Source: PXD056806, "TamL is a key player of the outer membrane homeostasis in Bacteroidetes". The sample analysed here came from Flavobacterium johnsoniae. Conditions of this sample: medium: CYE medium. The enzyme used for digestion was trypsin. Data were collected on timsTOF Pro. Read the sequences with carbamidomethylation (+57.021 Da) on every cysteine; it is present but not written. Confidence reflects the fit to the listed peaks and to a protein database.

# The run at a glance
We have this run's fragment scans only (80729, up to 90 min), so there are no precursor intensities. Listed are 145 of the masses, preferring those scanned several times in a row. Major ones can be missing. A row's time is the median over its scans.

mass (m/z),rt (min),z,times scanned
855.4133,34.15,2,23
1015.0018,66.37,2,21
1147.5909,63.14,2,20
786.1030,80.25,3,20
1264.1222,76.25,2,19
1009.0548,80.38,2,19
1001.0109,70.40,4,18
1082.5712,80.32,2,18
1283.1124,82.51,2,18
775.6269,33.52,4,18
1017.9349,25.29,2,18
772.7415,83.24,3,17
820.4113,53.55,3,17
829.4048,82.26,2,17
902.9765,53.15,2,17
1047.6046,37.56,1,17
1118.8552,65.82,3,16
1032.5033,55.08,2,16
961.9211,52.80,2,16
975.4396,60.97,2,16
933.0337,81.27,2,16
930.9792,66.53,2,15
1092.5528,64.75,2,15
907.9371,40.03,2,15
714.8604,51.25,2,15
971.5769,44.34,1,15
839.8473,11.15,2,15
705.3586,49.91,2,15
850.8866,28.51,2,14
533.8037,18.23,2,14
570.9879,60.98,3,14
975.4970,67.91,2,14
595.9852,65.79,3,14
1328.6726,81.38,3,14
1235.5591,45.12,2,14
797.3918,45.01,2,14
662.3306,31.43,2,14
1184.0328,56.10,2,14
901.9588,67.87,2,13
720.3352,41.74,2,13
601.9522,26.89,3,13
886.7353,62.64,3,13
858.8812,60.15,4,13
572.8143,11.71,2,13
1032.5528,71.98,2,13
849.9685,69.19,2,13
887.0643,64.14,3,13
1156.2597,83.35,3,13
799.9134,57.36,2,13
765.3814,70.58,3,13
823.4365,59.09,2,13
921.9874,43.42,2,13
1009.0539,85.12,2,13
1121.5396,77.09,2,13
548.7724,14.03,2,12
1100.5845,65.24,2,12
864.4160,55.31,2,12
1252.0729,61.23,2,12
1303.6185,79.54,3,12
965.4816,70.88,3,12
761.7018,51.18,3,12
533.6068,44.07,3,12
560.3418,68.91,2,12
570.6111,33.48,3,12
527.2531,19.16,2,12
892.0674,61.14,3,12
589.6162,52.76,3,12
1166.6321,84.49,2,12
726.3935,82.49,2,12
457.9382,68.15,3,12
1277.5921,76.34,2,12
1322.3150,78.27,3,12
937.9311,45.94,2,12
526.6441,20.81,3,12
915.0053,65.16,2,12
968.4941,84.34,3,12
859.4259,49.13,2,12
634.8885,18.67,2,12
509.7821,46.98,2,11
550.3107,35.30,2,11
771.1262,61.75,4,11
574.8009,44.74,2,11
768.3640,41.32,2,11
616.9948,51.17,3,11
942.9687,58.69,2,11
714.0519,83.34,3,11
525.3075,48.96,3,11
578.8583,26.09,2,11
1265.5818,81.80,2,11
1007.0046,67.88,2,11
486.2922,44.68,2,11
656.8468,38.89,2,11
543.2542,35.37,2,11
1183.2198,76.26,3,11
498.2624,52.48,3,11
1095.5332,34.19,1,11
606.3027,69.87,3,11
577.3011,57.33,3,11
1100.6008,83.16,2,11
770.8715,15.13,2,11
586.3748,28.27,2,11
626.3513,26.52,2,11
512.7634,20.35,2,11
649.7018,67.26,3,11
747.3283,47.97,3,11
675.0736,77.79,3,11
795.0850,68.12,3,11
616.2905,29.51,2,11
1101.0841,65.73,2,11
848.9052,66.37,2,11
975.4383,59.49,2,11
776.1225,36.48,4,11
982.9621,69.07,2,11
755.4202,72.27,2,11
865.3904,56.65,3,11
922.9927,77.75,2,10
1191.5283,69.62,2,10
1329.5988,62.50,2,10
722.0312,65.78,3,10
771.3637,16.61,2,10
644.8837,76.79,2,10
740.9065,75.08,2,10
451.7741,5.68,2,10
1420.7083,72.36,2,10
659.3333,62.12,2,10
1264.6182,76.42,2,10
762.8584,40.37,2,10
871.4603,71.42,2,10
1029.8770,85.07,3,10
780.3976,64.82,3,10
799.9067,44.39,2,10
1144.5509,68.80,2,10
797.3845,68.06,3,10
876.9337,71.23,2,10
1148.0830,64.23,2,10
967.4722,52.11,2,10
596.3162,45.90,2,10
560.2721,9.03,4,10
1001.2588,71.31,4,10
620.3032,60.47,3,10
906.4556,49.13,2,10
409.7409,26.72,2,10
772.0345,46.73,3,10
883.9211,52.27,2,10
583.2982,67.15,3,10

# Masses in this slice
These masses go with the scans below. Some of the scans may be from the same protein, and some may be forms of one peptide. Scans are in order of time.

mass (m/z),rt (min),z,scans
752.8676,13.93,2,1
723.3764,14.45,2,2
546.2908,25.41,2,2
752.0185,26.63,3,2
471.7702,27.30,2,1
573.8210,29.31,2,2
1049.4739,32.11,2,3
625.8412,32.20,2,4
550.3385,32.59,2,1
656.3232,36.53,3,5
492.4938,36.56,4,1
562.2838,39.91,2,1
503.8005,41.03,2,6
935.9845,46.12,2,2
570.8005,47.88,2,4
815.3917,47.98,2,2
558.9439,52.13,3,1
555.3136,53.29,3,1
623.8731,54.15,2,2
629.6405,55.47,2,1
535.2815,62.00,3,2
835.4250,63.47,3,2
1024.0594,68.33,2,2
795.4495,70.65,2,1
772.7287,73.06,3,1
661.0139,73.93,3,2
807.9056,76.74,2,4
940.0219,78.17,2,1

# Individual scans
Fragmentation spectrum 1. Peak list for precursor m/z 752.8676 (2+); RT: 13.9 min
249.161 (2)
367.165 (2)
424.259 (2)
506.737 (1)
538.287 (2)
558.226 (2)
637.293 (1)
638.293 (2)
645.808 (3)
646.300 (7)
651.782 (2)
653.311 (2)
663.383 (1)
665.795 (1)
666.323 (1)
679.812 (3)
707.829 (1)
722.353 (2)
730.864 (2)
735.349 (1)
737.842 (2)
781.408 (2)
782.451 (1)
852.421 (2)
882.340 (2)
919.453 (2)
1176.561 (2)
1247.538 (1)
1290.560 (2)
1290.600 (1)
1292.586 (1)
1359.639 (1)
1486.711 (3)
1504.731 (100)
Proposed sequence: TLNEEHKDDYLK, 90%
From: TonB-dependent receptor (Fjoh_1515, A5FJS9)
Peak assignments:
ion	m/z
y4	538.287
y10-17(2+)	637.293
y10(2+)	645.808
y5	653.311
b11(2+)	679.812
y6	781.408
b7	852.421
y9	1176.561
y10	1290.600
precursor	1504.731

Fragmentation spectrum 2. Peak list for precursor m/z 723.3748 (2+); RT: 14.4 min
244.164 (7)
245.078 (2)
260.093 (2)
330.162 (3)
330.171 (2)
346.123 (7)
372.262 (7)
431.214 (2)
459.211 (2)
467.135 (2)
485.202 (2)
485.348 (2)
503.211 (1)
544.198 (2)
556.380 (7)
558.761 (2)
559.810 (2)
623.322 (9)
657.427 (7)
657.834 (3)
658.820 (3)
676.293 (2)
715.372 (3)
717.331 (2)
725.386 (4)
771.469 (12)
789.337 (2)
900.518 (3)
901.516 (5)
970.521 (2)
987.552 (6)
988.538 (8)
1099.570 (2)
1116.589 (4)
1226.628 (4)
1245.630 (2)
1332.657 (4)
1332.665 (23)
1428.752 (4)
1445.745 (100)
Proposed sequence: ISEESENTALKPK, 99%
From: Zinc metalloprotease (Fjoh_1159, A5FKS9)
Peak assignments:
ion	m/z
y2	244.164
b3	330.162
int. SEE	346.123
y3	372.262
a4	431.214
b4	459.211
y4	485.348
y5	556.380
y11(2+)	623.322
y6	657.427
y12-18(2+)	657.834
y7	771.469
b7	789.337
y8	900.518
y9-17	970.521
y9	987.552
y10-17	1099.570
y10	1116.589
y11	1245.630
y12	1332.665
precursor	1445.745

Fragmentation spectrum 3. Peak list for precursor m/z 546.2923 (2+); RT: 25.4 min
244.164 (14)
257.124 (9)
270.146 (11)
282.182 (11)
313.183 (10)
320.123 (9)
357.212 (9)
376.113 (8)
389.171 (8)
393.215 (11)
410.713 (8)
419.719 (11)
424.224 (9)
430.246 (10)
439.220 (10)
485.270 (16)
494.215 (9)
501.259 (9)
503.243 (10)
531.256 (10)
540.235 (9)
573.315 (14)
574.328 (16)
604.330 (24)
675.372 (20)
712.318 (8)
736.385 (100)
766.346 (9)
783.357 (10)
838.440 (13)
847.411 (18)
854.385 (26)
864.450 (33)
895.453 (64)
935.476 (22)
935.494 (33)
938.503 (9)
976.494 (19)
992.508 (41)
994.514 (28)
Proposed sequence: VGAQYEISPK, 99%
From: TonB-dependent receptor (Fjoh_1515, A5FJS9)
Peak assignments:
ion	m/z
y2	244.164
int. GAQ	257.124
y3-18	313.183
y5	573.315
y6	736.385
y7-17	847.411
y7	864.450
y8	935.476
y9	992.508

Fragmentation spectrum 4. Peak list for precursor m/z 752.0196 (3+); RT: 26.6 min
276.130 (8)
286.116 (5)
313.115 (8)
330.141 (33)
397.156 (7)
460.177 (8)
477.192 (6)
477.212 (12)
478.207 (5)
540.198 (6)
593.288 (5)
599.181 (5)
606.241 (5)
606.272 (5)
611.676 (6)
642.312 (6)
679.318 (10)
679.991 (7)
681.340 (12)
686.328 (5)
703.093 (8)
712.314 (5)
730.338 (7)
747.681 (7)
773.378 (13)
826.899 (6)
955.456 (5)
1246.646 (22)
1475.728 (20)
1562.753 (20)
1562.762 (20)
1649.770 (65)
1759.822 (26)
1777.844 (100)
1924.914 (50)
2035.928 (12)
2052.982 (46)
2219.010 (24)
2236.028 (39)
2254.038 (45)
Proposed sequence: SNQFQSSNDLSNTTAVNDRR, 90%
From: TonB-dependent receptor (Fjoh_1515, A5FJS9)
Peak assignments:
ion	m/z
b3-17	313.115
b3	330.141
b4-17	460.177
b4	477.212
y17(3+)	642.312
y12(2+)	681.340
y14-17(2+)	773.378
y11	1246.646
y13	1475.728
y14	1562.753
y15	1649.770
y16-18	1759.822
y16	1777.844
y17	1924.914
y18-17	2035.928
y18	2052.982
precursor	2254.038

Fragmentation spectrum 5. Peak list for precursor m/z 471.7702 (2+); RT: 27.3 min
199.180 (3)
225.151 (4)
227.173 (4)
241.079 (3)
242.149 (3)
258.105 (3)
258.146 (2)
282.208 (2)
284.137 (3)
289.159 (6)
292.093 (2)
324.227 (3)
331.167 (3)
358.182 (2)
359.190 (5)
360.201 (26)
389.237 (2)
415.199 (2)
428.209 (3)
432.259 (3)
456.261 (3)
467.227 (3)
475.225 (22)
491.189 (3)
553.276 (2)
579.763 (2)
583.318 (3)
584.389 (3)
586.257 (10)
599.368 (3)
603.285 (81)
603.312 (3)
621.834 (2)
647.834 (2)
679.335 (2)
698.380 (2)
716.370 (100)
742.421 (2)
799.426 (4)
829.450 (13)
Proposed sequence: LIIQDAGGR, 99%
From: Cytochrome c-type biogenesis protein CcsB (SAMN05444388_11031, A0A1M5SLW5)
Peak assignments:
ion	m/z
a2	199.180
b2	227.173
int. IQ	242.149
y3	289.159
y4	360.201
y5	475.225
y6-17	586.257
y6	603.285
y7	716.370
y8	829.450

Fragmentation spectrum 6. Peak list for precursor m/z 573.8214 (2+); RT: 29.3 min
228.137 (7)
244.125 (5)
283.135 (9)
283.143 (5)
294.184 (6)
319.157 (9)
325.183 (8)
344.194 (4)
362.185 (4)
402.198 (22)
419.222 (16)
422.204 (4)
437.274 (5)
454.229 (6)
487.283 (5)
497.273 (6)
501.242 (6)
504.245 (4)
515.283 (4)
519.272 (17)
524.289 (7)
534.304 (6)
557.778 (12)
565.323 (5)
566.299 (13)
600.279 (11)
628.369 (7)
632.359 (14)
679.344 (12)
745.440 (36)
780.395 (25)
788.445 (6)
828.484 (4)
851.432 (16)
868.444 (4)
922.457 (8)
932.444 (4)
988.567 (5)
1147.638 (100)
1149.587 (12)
Proposed sequence: SADKIITVGDK, 80%; else TGDKIISIDGK, 10%
The evidence is split between these peptides.
Peak assignments, taking the likeliest candidate:
ion	m/z
y2-18	244.125
y3	319.157
b4	402.198
y8(2+)	437.274
b5-18	497.273
b5	515.283
y5	519.272
b6	628.369
y6	632.359
y7	745.440
b8	828.484
y9	988.567

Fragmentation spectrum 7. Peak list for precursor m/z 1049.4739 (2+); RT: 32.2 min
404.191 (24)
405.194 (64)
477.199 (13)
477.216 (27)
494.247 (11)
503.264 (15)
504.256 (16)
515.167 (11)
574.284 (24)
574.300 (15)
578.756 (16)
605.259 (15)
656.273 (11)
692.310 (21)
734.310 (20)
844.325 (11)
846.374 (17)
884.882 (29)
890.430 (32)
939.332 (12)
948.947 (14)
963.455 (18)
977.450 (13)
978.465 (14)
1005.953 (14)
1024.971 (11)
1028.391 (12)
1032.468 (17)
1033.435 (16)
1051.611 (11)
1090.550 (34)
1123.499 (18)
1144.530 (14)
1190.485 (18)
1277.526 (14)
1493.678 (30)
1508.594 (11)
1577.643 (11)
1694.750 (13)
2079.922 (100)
Relative to scan 4, the neutral mass is about 156.10 Da lighter. The peaks in common include scan 4's b4. Shifted by that mass: scan 4's y11 to 1090.550 (y10 here), y15 to 1493.678 (y14 here).
Proposed sequence: SNQFQSSNDLSNTTAVNDR, 99%
From: TonB-dependent receptor (Fjoh_1515, A5FJS9)
Peak assignments:
ion	m/z
y3	404.191
b4	477.216
y4	503.264
y5	574.300
b5	605.259
b6	692.310
y8	890.430
y17(2+)	948.947
y9	977.450
y18(2+)	1005.953
y10	1090.550
b11-18	1190.485
y14	1493.678
b16	1694.750

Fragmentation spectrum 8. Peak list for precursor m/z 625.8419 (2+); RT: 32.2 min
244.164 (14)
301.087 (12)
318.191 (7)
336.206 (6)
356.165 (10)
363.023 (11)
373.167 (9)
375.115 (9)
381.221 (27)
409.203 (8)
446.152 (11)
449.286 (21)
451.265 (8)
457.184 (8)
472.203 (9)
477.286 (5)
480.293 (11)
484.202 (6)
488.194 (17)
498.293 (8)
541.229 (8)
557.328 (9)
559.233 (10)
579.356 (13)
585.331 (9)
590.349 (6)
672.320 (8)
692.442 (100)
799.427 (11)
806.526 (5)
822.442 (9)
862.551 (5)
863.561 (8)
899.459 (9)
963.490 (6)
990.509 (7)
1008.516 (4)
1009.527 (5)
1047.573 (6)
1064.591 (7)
Proposed sequence: ADSDGIIVVHPK, 99%
From: Hypothetical lipoprotein (Fjoh_0561, A5FMH4)
Peak assignments:
ion	m/z
y2	244.164
int. SDGI	373.167
int. DSDG	375.115
y3	381.221
b5	446.152
int. IVVH	449.286
y4	480.293
b6-18	541.229
b6	559.233
y5	579.356
b7	672.320
y6	692.442
y8	862.551
y10-17	1047.573
y10	1064.591

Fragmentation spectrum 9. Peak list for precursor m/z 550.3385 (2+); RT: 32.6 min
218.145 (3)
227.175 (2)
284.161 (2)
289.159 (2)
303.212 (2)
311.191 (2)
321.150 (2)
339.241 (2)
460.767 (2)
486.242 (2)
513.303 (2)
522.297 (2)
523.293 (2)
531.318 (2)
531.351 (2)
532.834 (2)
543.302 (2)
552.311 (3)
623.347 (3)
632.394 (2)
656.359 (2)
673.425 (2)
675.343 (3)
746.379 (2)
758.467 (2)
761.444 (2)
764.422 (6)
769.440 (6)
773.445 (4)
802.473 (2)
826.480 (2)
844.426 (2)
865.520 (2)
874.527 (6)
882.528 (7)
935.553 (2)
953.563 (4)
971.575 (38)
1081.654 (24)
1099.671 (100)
Proposed sequence: KPLETSLLAK, 99%
From: NAD(P)-binding domain-containing protein (Fjoh_3938, A5FCX2)
Peak assignments:
ion	m/z
b3	339.241
y5	531.351
b5-17	552.311
y6	632.394
b6	656.359
y7	761.444
b7	769.440
b8-17	865.520
y8	874.527
b8	882.528
b9-18	935.553
b9	953.563
y9	971.575
precursor	1099.671

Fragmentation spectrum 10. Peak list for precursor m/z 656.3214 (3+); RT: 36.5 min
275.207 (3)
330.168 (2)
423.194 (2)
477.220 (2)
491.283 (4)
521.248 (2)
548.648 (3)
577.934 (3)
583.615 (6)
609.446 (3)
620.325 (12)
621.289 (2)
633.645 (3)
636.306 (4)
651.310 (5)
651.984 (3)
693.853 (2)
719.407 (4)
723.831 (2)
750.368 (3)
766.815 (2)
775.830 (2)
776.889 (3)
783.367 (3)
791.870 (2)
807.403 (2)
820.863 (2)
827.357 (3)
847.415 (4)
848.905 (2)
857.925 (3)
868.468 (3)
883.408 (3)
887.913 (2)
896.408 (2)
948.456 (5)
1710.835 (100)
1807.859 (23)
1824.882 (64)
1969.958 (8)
Proposed sequence: AANPNNFEKDFVETDKK, 99%
From: Cytochrome c-type biogenesis protein CcsB (SAMN05444388_11031, A0A1M5SLW5)
Peak assignments:
ion	m/z
y2	275.207
int. VET	330.168
y4	491.283
y5	620.325
y6	719.407
y12(2+)	750.368
y13(2+)	807.403
y14-17(2+)	847.415
y16(2+)	948.456
y14	1710.835
y15-17	1807.859
y15	1824.882

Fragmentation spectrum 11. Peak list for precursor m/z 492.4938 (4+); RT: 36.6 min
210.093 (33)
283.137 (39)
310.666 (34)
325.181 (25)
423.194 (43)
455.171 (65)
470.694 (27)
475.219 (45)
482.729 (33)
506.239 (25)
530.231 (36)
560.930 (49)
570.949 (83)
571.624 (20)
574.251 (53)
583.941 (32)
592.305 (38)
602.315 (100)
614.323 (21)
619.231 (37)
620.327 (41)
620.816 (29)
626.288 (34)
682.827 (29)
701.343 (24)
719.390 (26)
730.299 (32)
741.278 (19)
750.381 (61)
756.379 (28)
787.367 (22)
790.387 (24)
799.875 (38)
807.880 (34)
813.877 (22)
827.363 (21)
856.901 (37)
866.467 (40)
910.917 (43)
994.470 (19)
Proposed sequence: AANPNNFEKDFVETDKK, 90%
From: Cytochrome c-type biogenesis protein CcsB (SAMN05444388_11031, A0A1M5SLW5)
Peak assignments:
ion	m/z
int. ANP	283.137
y5(2+)	310.666
y8-17(2+)	482.729
y14(3+)	570.949
y5-18	602.315
y5	620.327
y6	719.390
y12(2+)	750.381
y7	866.467
b16(2+)	910.917

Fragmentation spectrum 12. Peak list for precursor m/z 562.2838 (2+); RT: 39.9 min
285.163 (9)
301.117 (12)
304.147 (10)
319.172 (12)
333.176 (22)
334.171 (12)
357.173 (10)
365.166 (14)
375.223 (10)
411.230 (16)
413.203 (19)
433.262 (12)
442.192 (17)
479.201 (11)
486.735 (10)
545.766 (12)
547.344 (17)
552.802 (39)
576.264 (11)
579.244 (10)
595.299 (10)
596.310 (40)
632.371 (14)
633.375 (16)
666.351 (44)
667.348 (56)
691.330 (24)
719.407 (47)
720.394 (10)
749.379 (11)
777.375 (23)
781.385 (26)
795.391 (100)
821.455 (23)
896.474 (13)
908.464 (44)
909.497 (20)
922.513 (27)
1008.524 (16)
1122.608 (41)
Proposed sequence: TNIEAYVDAK, 99%
From: TonB-dependent receptor (Fjoh_1515, A5FJS9)
Peak assignments:
ion	m/z
y3	333.176
y5	595.299
y6	666.351
y7-18	777.375
y7	795.391
y8	908.464

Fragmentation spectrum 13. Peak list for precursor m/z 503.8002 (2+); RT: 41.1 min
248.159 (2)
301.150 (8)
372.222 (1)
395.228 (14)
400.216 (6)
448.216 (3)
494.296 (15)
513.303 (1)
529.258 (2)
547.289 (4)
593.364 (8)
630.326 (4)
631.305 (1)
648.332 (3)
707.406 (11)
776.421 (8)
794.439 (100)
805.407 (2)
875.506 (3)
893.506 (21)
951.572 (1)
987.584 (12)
Proposed sequence: unassigned

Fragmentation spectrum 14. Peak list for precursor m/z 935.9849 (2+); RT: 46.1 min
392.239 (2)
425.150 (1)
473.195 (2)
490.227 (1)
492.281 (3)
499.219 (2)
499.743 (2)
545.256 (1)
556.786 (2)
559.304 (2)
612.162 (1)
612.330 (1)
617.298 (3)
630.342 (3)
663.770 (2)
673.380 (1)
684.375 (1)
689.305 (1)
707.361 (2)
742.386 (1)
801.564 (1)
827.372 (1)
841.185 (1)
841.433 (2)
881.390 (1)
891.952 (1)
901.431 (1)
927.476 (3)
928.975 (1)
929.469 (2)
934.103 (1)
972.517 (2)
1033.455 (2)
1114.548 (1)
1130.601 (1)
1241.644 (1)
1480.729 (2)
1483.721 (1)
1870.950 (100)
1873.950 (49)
Proposed sequence: IKTTDAAGNVSAYSTPFK, 90%
From: Fibronectin, type III domain protein (Fjoh_0621, A5FMB7)
Peak assignments:
ion	m/z
y4	492.281
b12-17(2+)	556.786
b5	559.304
b6-18	612.330
b6	630.342
y6	742.386
precursor-17(2+)	927.476
b15	1480.729
precursor	1870.950

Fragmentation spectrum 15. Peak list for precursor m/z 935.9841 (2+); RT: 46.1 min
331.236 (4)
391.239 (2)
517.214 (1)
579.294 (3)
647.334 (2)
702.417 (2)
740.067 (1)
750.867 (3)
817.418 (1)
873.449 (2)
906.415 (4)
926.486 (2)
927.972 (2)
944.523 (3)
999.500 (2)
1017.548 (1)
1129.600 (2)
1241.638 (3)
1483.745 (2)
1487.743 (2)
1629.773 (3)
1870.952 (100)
Proposed sequence: IKTTDAAGNVSAYSTPFK, 90%
From: Fibronectin, type III domain protein (Fjoh_0621, A5FMB7)
Peak assignments:
ion	m/z
y3	391.239
y9	999.500
b12	1129.600
y12	1241.638
y16	1629.773

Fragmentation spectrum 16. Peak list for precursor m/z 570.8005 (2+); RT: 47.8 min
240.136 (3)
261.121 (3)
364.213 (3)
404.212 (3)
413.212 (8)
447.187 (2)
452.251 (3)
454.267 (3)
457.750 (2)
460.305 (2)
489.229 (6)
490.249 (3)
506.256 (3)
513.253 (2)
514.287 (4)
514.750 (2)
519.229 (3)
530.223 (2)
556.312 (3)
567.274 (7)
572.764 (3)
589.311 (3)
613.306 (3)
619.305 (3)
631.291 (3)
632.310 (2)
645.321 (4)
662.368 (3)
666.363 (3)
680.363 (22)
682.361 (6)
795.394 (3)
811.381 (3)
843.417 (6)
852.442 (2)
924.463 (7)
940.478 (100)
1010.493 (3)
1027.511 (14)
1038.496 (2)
Proposed sequence: LSPYLDAAYK, 99%
From: Cytochrome c-type biogenesis protein CcsB (SAMN05444388_11031, A0A1M5SLW5)
Peak assignments:
ion	m/z
y7-18(2+)	413.212
y4	452.251
b5-18	556.312
y5	567.274
y6	680.363
y7	843.417
y8	940.478
y9-17	1010.493
y9	1027.511

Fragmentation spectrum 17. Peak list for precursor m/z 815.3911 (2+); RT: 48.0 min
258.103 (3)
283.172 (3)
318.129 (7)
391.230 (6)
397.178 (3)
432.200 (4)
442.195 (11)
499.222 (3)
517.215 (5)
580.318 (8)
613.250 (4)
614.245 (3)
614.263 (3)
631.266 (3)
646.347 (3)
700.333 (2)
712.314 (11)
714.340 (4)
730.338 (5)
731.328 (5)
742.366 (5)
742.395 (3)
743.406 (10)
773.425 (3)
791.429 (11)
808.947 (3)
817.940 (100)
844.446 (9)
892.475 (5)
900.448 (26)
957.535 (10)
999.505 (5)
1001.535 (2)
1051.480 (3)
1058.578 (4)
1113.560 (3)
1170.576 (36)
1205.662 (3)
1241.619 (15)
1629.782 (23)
Relative to scan 15, this peptide measures about 241.19 Da lighter. Shared peaks include scan 15's y3, y9 and y12.
Proposed sequence: TTDAAGNVSAYSTPFK, 99%
From: Fibronectin, type III domain protein (Fjoh_0621, A5FMB7)
Peak assignments:
ion	m/z
b3	318.129
y3	391.230
b5-18	442.195
b6-18	499.222
b6	517.215
b7-18	613.250
b7-17	614.245
b7	631.266
b8-18	712.314
y14(2+)	714.340
b8	730.338
y6	742.366
y8	900.448
y9	999.505
b11	1051.480
y10	1113.560
y11	1170.576
y12	1241.619
precursor	1629.782

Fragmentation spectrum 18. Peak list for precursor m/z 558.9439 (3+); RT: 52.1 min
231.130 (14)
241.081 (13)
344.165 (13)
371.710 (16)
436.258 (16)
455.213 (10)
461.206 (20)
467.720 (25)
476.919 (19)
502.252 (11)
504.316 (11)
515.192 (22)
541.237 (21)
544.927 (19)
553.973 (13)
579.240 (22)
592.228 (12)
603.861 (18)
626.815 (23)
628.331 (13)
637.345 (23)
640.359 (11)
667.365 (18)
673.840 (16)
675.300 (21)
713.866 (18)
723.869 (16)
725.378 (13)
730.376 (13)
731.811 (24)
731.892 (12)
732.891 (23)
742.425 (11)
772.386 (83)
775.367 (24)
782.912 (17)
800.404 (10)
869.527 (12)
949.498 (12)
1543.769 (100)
Proposed sequence: MPTDFVDQLSKHEK, 60%
From: Zinc metalloprotease (Fjoh_1159, A5FKS9), if the peptide is right
Peak assignments:
ion	m/z
int. PTDF	461.206
y5	628.331
int. PTDFVD	675.300
y12(2+)	723.869
y13(2+)	772.386
y13	1543.769

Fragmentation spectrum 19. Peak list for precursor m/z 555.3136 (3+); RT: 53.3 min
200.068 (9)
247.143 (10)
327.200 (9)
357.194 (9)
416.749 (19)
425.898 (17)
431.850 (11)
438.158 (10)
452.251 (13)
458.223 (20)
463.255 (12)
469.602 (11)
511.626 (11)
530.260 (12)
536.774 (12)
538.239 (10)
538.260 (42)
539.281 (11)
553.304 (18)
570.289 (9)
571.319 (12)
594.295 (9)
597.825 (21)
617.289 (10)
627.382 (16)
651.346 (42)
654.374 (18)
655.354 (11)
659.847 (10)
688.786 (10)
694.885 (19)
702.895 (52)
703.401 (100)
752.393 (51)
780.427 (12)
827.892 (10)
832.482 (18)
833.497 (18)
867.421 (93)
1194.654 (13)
Proposed sequence: MKPINTFSSELLRK, 90%
From: Cytochrome c-type biogenesis protein CcsB (SAMN05444388_11031, A0A1M5SLW5)
Peak assignments:
ion	m/z
b3	357.194
y7(2+)	416.749
y10(2+)	597.825
y11(2+)	654.374
y12(2+)	702.895
y7	832.482
y10	1194.654
Probable co-eluting peptide: AGIDTITFDR, 2+, precursor 554.78. Ions: b5 458.223, y4 538.260, y5 651.346, y6 752.393, y7 867.421

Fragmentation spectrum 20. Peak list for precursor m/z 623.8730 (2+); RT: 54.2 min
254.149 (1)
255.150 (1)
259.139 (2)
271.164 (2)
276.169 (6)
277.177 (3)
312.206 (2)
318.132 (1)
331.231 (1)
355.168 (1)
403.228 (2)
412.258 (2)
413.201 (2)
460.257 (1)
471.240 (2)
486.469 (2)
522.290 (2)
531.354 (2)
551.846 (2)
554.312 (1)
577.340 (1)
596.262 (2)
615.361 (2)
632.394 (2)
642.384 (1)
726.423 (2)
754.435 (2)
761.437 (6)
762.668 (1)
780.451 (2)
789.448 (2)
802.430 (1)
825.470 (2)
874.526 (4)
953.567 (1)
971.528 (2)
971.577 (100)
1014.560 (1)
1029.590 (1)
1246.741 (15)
Relative to scan 9, the neutral mass is about 147.07 Da heavier. The peaks in common include scan 9's y5, y6, y7, y8 and y9. Shifted by that mass: that scan's b8 to 1029.590 (b9 here).
Proposed sequence: FKPLETSLLAK, 99%
From: NAD(P)-binding domain-containing protein (Fjoh_3938, A5FCX2)
Peak assignments:
ion	m/z
b2-17	259.139
b2	276.169
y3	331.231
y5	531.354
b5	615.361
y6	632.394
y7	761.437
y8	874.526
y9-18	953.567
y9	971.577
b9	1029.590
precursor	1246.741

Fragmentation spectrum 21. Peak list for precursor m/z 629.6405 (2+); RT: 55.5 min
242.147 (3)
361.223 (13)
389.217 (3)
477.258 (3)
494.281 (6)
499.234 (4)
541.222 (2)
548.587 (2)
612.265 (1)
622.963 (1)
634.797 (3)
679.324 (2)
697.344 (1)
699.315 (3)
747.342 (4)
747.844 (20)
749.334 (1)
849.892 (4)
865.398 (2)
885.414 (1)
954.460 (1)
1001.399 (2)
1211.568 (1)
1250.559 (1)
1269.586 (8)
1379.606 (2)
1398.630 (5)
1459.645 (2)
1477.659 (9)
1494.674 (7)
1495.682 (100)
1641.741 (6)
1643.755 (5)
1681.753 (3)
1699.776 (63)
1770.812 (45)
Proposed sequence: no confident match

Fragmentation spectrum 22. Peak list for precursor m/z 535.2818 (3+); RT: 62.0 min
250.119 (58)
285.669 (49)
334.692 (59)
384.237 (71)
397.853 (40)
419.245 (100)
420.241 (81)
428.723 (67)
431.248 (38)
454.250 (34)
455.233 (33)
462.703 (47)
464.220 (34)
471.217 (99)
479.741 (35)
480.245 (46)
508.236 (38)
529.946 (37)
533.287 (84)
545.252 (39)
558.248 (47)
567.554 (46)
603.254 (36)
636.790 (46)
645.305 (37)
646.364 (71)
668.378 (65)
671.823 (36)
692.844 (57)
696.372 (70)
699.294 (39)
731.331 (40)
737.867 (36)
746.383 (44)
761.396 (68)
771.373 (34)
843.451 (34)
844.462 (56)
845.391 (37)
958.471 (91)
Proposed sequence: INRPSQFDLNPFR, 99%
From: TonB-dependent receptor (Fjoh_1515, A5FJS9)
Peak assignments:
ion	m/z
b3	384.237
y3	419.245
b8(2+)	479.741
y4	533.287
y5	646.364
b6	696.372
y6	761.396
b7	843.451
b8	958.471

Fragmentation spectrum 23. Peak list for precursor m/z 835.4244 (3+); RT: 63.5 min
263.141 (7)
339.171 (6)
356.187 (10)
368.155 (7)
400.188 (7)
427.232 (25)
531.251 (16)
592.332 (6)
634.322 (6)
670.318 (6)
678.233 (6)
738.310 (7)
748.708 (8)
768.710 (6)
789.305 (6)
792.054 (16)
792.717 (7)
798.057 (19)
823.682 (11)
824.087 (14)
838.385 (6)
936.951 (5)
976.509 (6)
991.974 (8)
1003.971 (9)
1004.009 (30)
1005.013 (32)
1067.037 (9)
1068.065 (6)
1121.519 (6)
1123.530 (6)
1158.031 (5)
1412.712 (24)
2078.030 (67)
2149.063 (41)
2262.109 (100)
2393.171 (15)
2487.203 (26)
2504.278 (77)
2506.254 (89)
Proposed sequence: unknown

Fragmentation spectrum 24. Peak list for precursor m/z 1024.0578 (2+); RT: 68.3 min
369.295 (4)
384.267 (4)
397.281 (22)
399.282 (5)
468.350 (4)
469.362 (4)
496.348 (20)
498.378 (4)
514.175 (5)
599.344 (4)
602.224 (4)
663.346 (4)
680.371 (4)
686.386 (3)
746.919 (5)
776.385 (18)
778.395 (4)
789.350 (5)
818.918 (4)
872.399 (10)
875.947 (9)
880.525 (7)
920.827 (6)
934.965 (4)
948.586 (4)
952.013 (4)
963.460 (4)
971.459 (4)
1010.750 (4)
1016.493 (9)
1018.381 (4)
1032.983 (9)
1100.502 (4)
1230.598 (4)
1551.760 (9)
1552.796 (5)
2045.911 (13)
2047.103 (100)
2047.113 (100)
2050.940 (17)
Proposed sequence: LLAVVPLNQGAVTTSGSYEK, 90%
From: FAD:protein FMN transferase (Fjoh_4070, A5FCI5)
Peak assignments:
ion	m/z
b4	397.281
a5	468.350
b5	496.348
y15(2+)	776.385
y8	872.399
b9	948.586
y9	971.459
y15	1551.760
precursor	2047.103

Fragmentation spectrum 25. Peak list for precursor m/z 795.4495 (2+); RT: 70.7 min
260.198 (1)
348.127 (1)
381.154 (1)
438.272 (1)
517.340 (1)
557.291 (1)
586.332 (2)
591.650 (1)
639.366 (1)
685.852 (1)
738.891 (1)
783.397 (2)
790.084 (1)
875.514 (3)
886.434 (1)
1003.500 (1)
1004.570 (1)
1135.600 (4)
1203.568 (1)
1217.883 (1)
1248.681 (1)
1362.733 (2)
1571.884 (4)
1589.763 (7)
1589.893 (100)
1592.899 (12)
Proposed sequence: KVNLMESALSGSILK, 90%
From: Cytochrome c-type biogenesis protein CcsB (SAMN05444388_11031, A0A1M5SLW5)
Peak assignments:
ion	m/z
y2	260.198
b4-17	438.272
y5	517.340
b11-17(2+)	557.291
b5	586.332
y9	875.514
y10	1004.570
y11	1135.600
y12	1248.681
y13	1362.733
precursor	1589.893

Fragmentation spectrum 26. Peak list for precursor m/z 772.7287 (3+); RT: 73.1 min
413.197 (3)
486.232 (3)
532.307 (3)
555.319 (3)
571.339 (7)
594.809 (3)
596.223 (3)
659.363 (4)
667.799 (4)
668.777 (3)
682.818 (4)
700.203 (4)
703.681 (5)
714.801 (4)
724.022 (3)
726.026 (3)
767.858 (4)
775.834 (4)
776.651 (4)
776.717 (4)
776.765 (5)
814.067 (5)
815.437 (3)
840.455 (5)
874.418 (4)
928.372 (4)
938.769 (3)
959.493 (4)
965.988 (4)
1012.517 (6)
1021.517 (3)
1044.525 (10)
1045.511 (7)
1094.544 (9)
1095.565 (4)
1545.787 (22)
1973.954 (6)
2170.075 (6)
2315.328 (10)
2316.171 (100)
Proposed sequence: KTIIDTVETEMQSHNISLEK, 90%
From: Cytochrome b561 (SAMN05444388_12512, A0A1M5W963)
Peak assignments:
ion	m/z
b5	571.339
y7	840.455
b18-17(2+)	1012.517
y19(2+)	1094.544
y17	1973.954
b19	2170.075
precursor	2316.171

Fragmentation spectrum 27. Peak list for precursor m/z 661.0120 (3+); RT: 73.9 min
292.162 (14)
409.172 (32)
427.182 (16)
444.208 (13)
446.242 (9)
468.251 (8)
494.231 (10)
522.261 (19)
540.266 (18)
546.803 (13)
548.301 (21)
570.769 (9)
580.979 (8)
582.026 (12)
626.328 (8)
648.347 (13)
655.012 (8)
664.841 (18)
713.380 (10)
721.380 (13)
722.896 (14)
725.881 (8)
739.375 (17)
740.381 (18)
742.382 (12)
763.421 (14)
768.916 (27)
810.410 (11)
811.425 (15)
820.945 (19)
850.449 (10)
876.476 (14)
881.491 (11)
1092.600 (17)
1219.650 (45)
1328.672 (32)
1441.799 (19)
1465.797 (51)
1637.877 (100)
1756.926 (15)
Proposed sequence: (-17.03)-QLDSLLNIYKAPESHAAK, 90%
From: Cytochrome c-type biogenesis protein CcsB (SAMN05444388_11031, A0A1M5SLW5)
Peak assignments:
ion	m/z
b4-18	409.172
b4	427.182
b5-18	522.261
b5	540.266
precursor-18(3+)	655.012
y12(2+)	664.841
y13(2+)	721.380
b13-18(2+)	725.881
y7	739.375
y14-18(2+)	768.916
y8	810.410
y12	1328.672
y13	1441.799
y16	1756.926

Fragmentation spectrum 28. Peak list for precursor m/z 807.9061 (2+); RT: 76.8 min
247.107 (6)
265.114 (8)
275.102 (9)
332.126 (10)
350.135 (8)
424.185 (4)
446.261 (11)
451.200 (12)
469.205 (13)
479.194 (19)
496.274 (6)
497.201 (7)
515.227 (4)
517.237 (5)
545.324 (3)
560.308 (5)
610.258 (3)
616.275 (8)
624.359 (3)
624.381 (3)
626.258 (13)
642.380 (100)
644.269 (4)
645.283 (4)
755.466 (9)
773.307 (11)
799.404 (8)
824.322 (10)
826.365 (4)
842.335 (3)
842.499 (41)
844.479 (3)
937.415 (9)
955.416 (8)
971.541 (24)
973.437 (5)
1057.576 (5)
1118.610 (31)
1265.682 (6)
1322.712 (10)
Proposed sequence: EYGFFESIPVGLEK, 99%
From: Zinc metalloprotease (Fjoh_1159, A5FKS9)
Peak assignments:
ion	m/z
a2	265.114
b2-18	275.102
b3-18	332.126
b3	350.135
int. FFE	424.185
y4	446.261
a4	469.205
b4-18	479.194
int. PVGLE	496.274
b4	497.201
int. YGFF	515.227
y5	545.324
a5	616.275
y6-18	624.381
b5-18	626.258
y6	642.380
b5	644.269
y7	755.466
b6	773.307
precursor-17(2+)	799.404
b7-18	842.335
y8	842.499
b8-18	955.416
y9	971.541
b8	973.437
y10	1118.610
y11	1265.682
y12	1322.712

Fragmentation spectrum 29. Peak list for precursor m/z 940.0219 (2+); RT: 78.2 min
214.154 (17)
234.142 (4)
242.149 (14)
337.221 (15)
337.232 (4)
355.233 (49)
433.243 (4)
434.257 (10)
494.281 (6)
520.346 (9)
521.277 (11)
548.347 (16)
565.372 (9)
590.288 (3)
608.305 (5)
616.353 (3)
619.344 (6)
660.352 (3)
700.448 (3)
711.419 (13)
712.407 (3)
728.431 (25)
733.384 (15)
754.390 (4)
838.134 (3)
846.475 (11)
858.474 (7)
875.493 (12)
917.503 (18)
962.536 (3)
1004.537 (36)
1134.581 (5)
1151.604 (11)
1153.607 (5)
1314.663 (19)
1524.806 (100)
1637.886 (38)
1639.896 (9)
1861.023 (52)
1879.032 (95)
Proposed sequence: QILPLYFSALNNASISK, 99%
From: Cytochrome c-type biogenesis protein CcsB (SAMN05444388_11031, A0A1M5SLW5)
Peak assignments:
ion	m/z
a2	214.154
y2	234.142
b2	242.149
b3-18	337.221
b3	355.233
y4	434.257
int. PLYF	521.277
b5-17	548.347
b5	565.372
int. PLYFS	608.305
y6	619.344
b6	728.431
y7	733.384
y14-17(2+)	754.390
y8	846.475
b7-17	858.474
b7	875.493
y9	917.503
b8	962.536
y10	1004.537
y11-17	1134.581
y11	1151.604
y12	1314.663
y14	1524.806
y15	1637.886
precursor	1879.032

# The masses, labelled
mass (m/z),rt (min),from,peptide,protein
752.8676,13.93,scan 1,TLNEEHKDDYLK,TonB-dependent receptor (A5FJS9)
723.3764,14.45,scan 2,ISEESENTALKPK,Zinc metalloprotease (A5FKS9)
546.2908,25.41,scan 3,VGAQYEISPK,TonB-dependent receptor (A5FJS9)
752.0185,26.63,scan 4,SNQFQSSNDLSNTTAVNDRR,TonB-dependent receptor (A5FJS9)
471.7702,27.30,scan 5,LIIQDAGGR,Cytochrome c-type biogenesis protein CcsB (A0A1M5SLW5)
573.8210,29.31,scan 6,SADKIITVGDK (uncertain),-
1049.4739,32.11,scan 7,SNQFQSSNDLSNTTAVNDR,TonB-dependent receptor (A5FJS9)
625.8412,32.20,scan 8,ADSDGIIVVHPK,Hypothetical lipoprotein (A5FMH4)
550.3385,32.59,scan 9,KPLETSLLAK,NAD(P)-binding domain-containing protein (A5FCX2)
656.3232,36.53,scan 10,AANPNNFEKDFVETDKK,Cytochrome c-type biogenesis protein CcsB (A0A1M5SLW5)
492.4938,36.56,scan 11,AANPNNFEKDFVETDKK,Cytochrome c-type biogenesis protein CcsB (A0A1M5SLW5)
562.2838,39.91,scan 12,TNIEAYVDAK,TonB-dependent receptor (A5FJS9)
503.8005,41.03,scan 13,unlabelled,-
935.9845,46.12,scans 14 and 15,IKTTDAAGNVSAYSTPFK,"Fibronectin, type III domain protein (A5FMB7)"
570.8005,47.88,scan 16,LSPYLDAAYK,Cytochrome c-type biogenesis protein CcsB (A0A1M5SLW5)
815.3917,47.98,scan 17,TTDAAGNVSAYSTPFK,"Fibronectin, type III domain protein (A5FMB7)"
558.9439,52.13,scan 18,MPTDFVDQLSKHEK (uncertain),"Zinc metalloprotease (A5FKS9), if the peptide is right"
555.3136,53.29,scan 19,MKPINTFSSELLRK,Cytochrome c-type biogenesis protein CcsB (A0A1M5SLW5)
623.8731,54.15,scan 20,FKPLETSLLAK,NAD(P)-binding domain-containing protein (A5FCX2)
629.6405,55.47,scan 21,unlabelled,-
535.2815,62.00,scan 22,INRPSQFDLNPFR,TonB-dependent receptor (A5FJS9)
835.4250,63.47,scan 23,unlabelled,-
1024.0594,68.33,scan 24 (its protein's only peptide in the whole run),LLAVVPLNQGAVTTSGSYEK,FAD:protein FMN transferase (A5FCI5) (rests on one peptide)
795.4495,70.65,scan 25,KVNLMESALSGSILK,Cytochrome c-type biogenesis protein CcsB (A0A1M5SLW5)
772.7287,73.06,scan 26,KTIIDTVETEMQSHNISLEK,Cytochrome b561 (A0A1M5W963)
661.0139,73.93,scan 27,(-17.03)-QLDSLLNIYKAPESHAAK,Cytochrome c-type biogenesis protein CcsB (A0A1M5SLW5)
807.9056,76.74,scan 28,EYGFFESIPVGLEK,Zinc metalloprotease (A5FKS9)
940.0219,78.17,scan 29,QILPLYFSALNNASISK,Cytochrome c-type biogenesis protein CcsB (A0A1M5SLW5)

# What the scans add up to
- Scans 1, 3, 4, 7, 12 and 22: 6 peptides of TonB-dependent receptor (Fjoh_1515, A5FJS9). These scans cover residues 239-258, 326-345, 445-456 and 481-493 of its 705 residues.
- Scans 2 and 28: 2 peptides of Zinc metalloprotease (Fjoh_1159, A5FKS9). These scans cover residues 226-238 and 314-327 of its 447 residues. Scan 18 may belong here too.
- Scans 5, 10, 11, 16, 19, 25, 27 and 29: 7 peptides of Cytochrome c-type biogenesis protein CcsB (SAMN05444388_11031, A0A1M5SLW5). These scans cover residues 527-544, 548-570, 638-678 and 711-727 of its 1074 residues.
- Scans 9 and 20: 2 peptides of NAD(P)-binding domain-containing protein (Fjoh_3938, A5FCX2). These scans cover residues 178-188 of its 212 residues.
- Scans 14, 15 and 17: 2 peptides of Fibronectin, type III domain protein (Fjoh_0621, A5FMB7). These scans cover residues 297-314 of its 318 residues.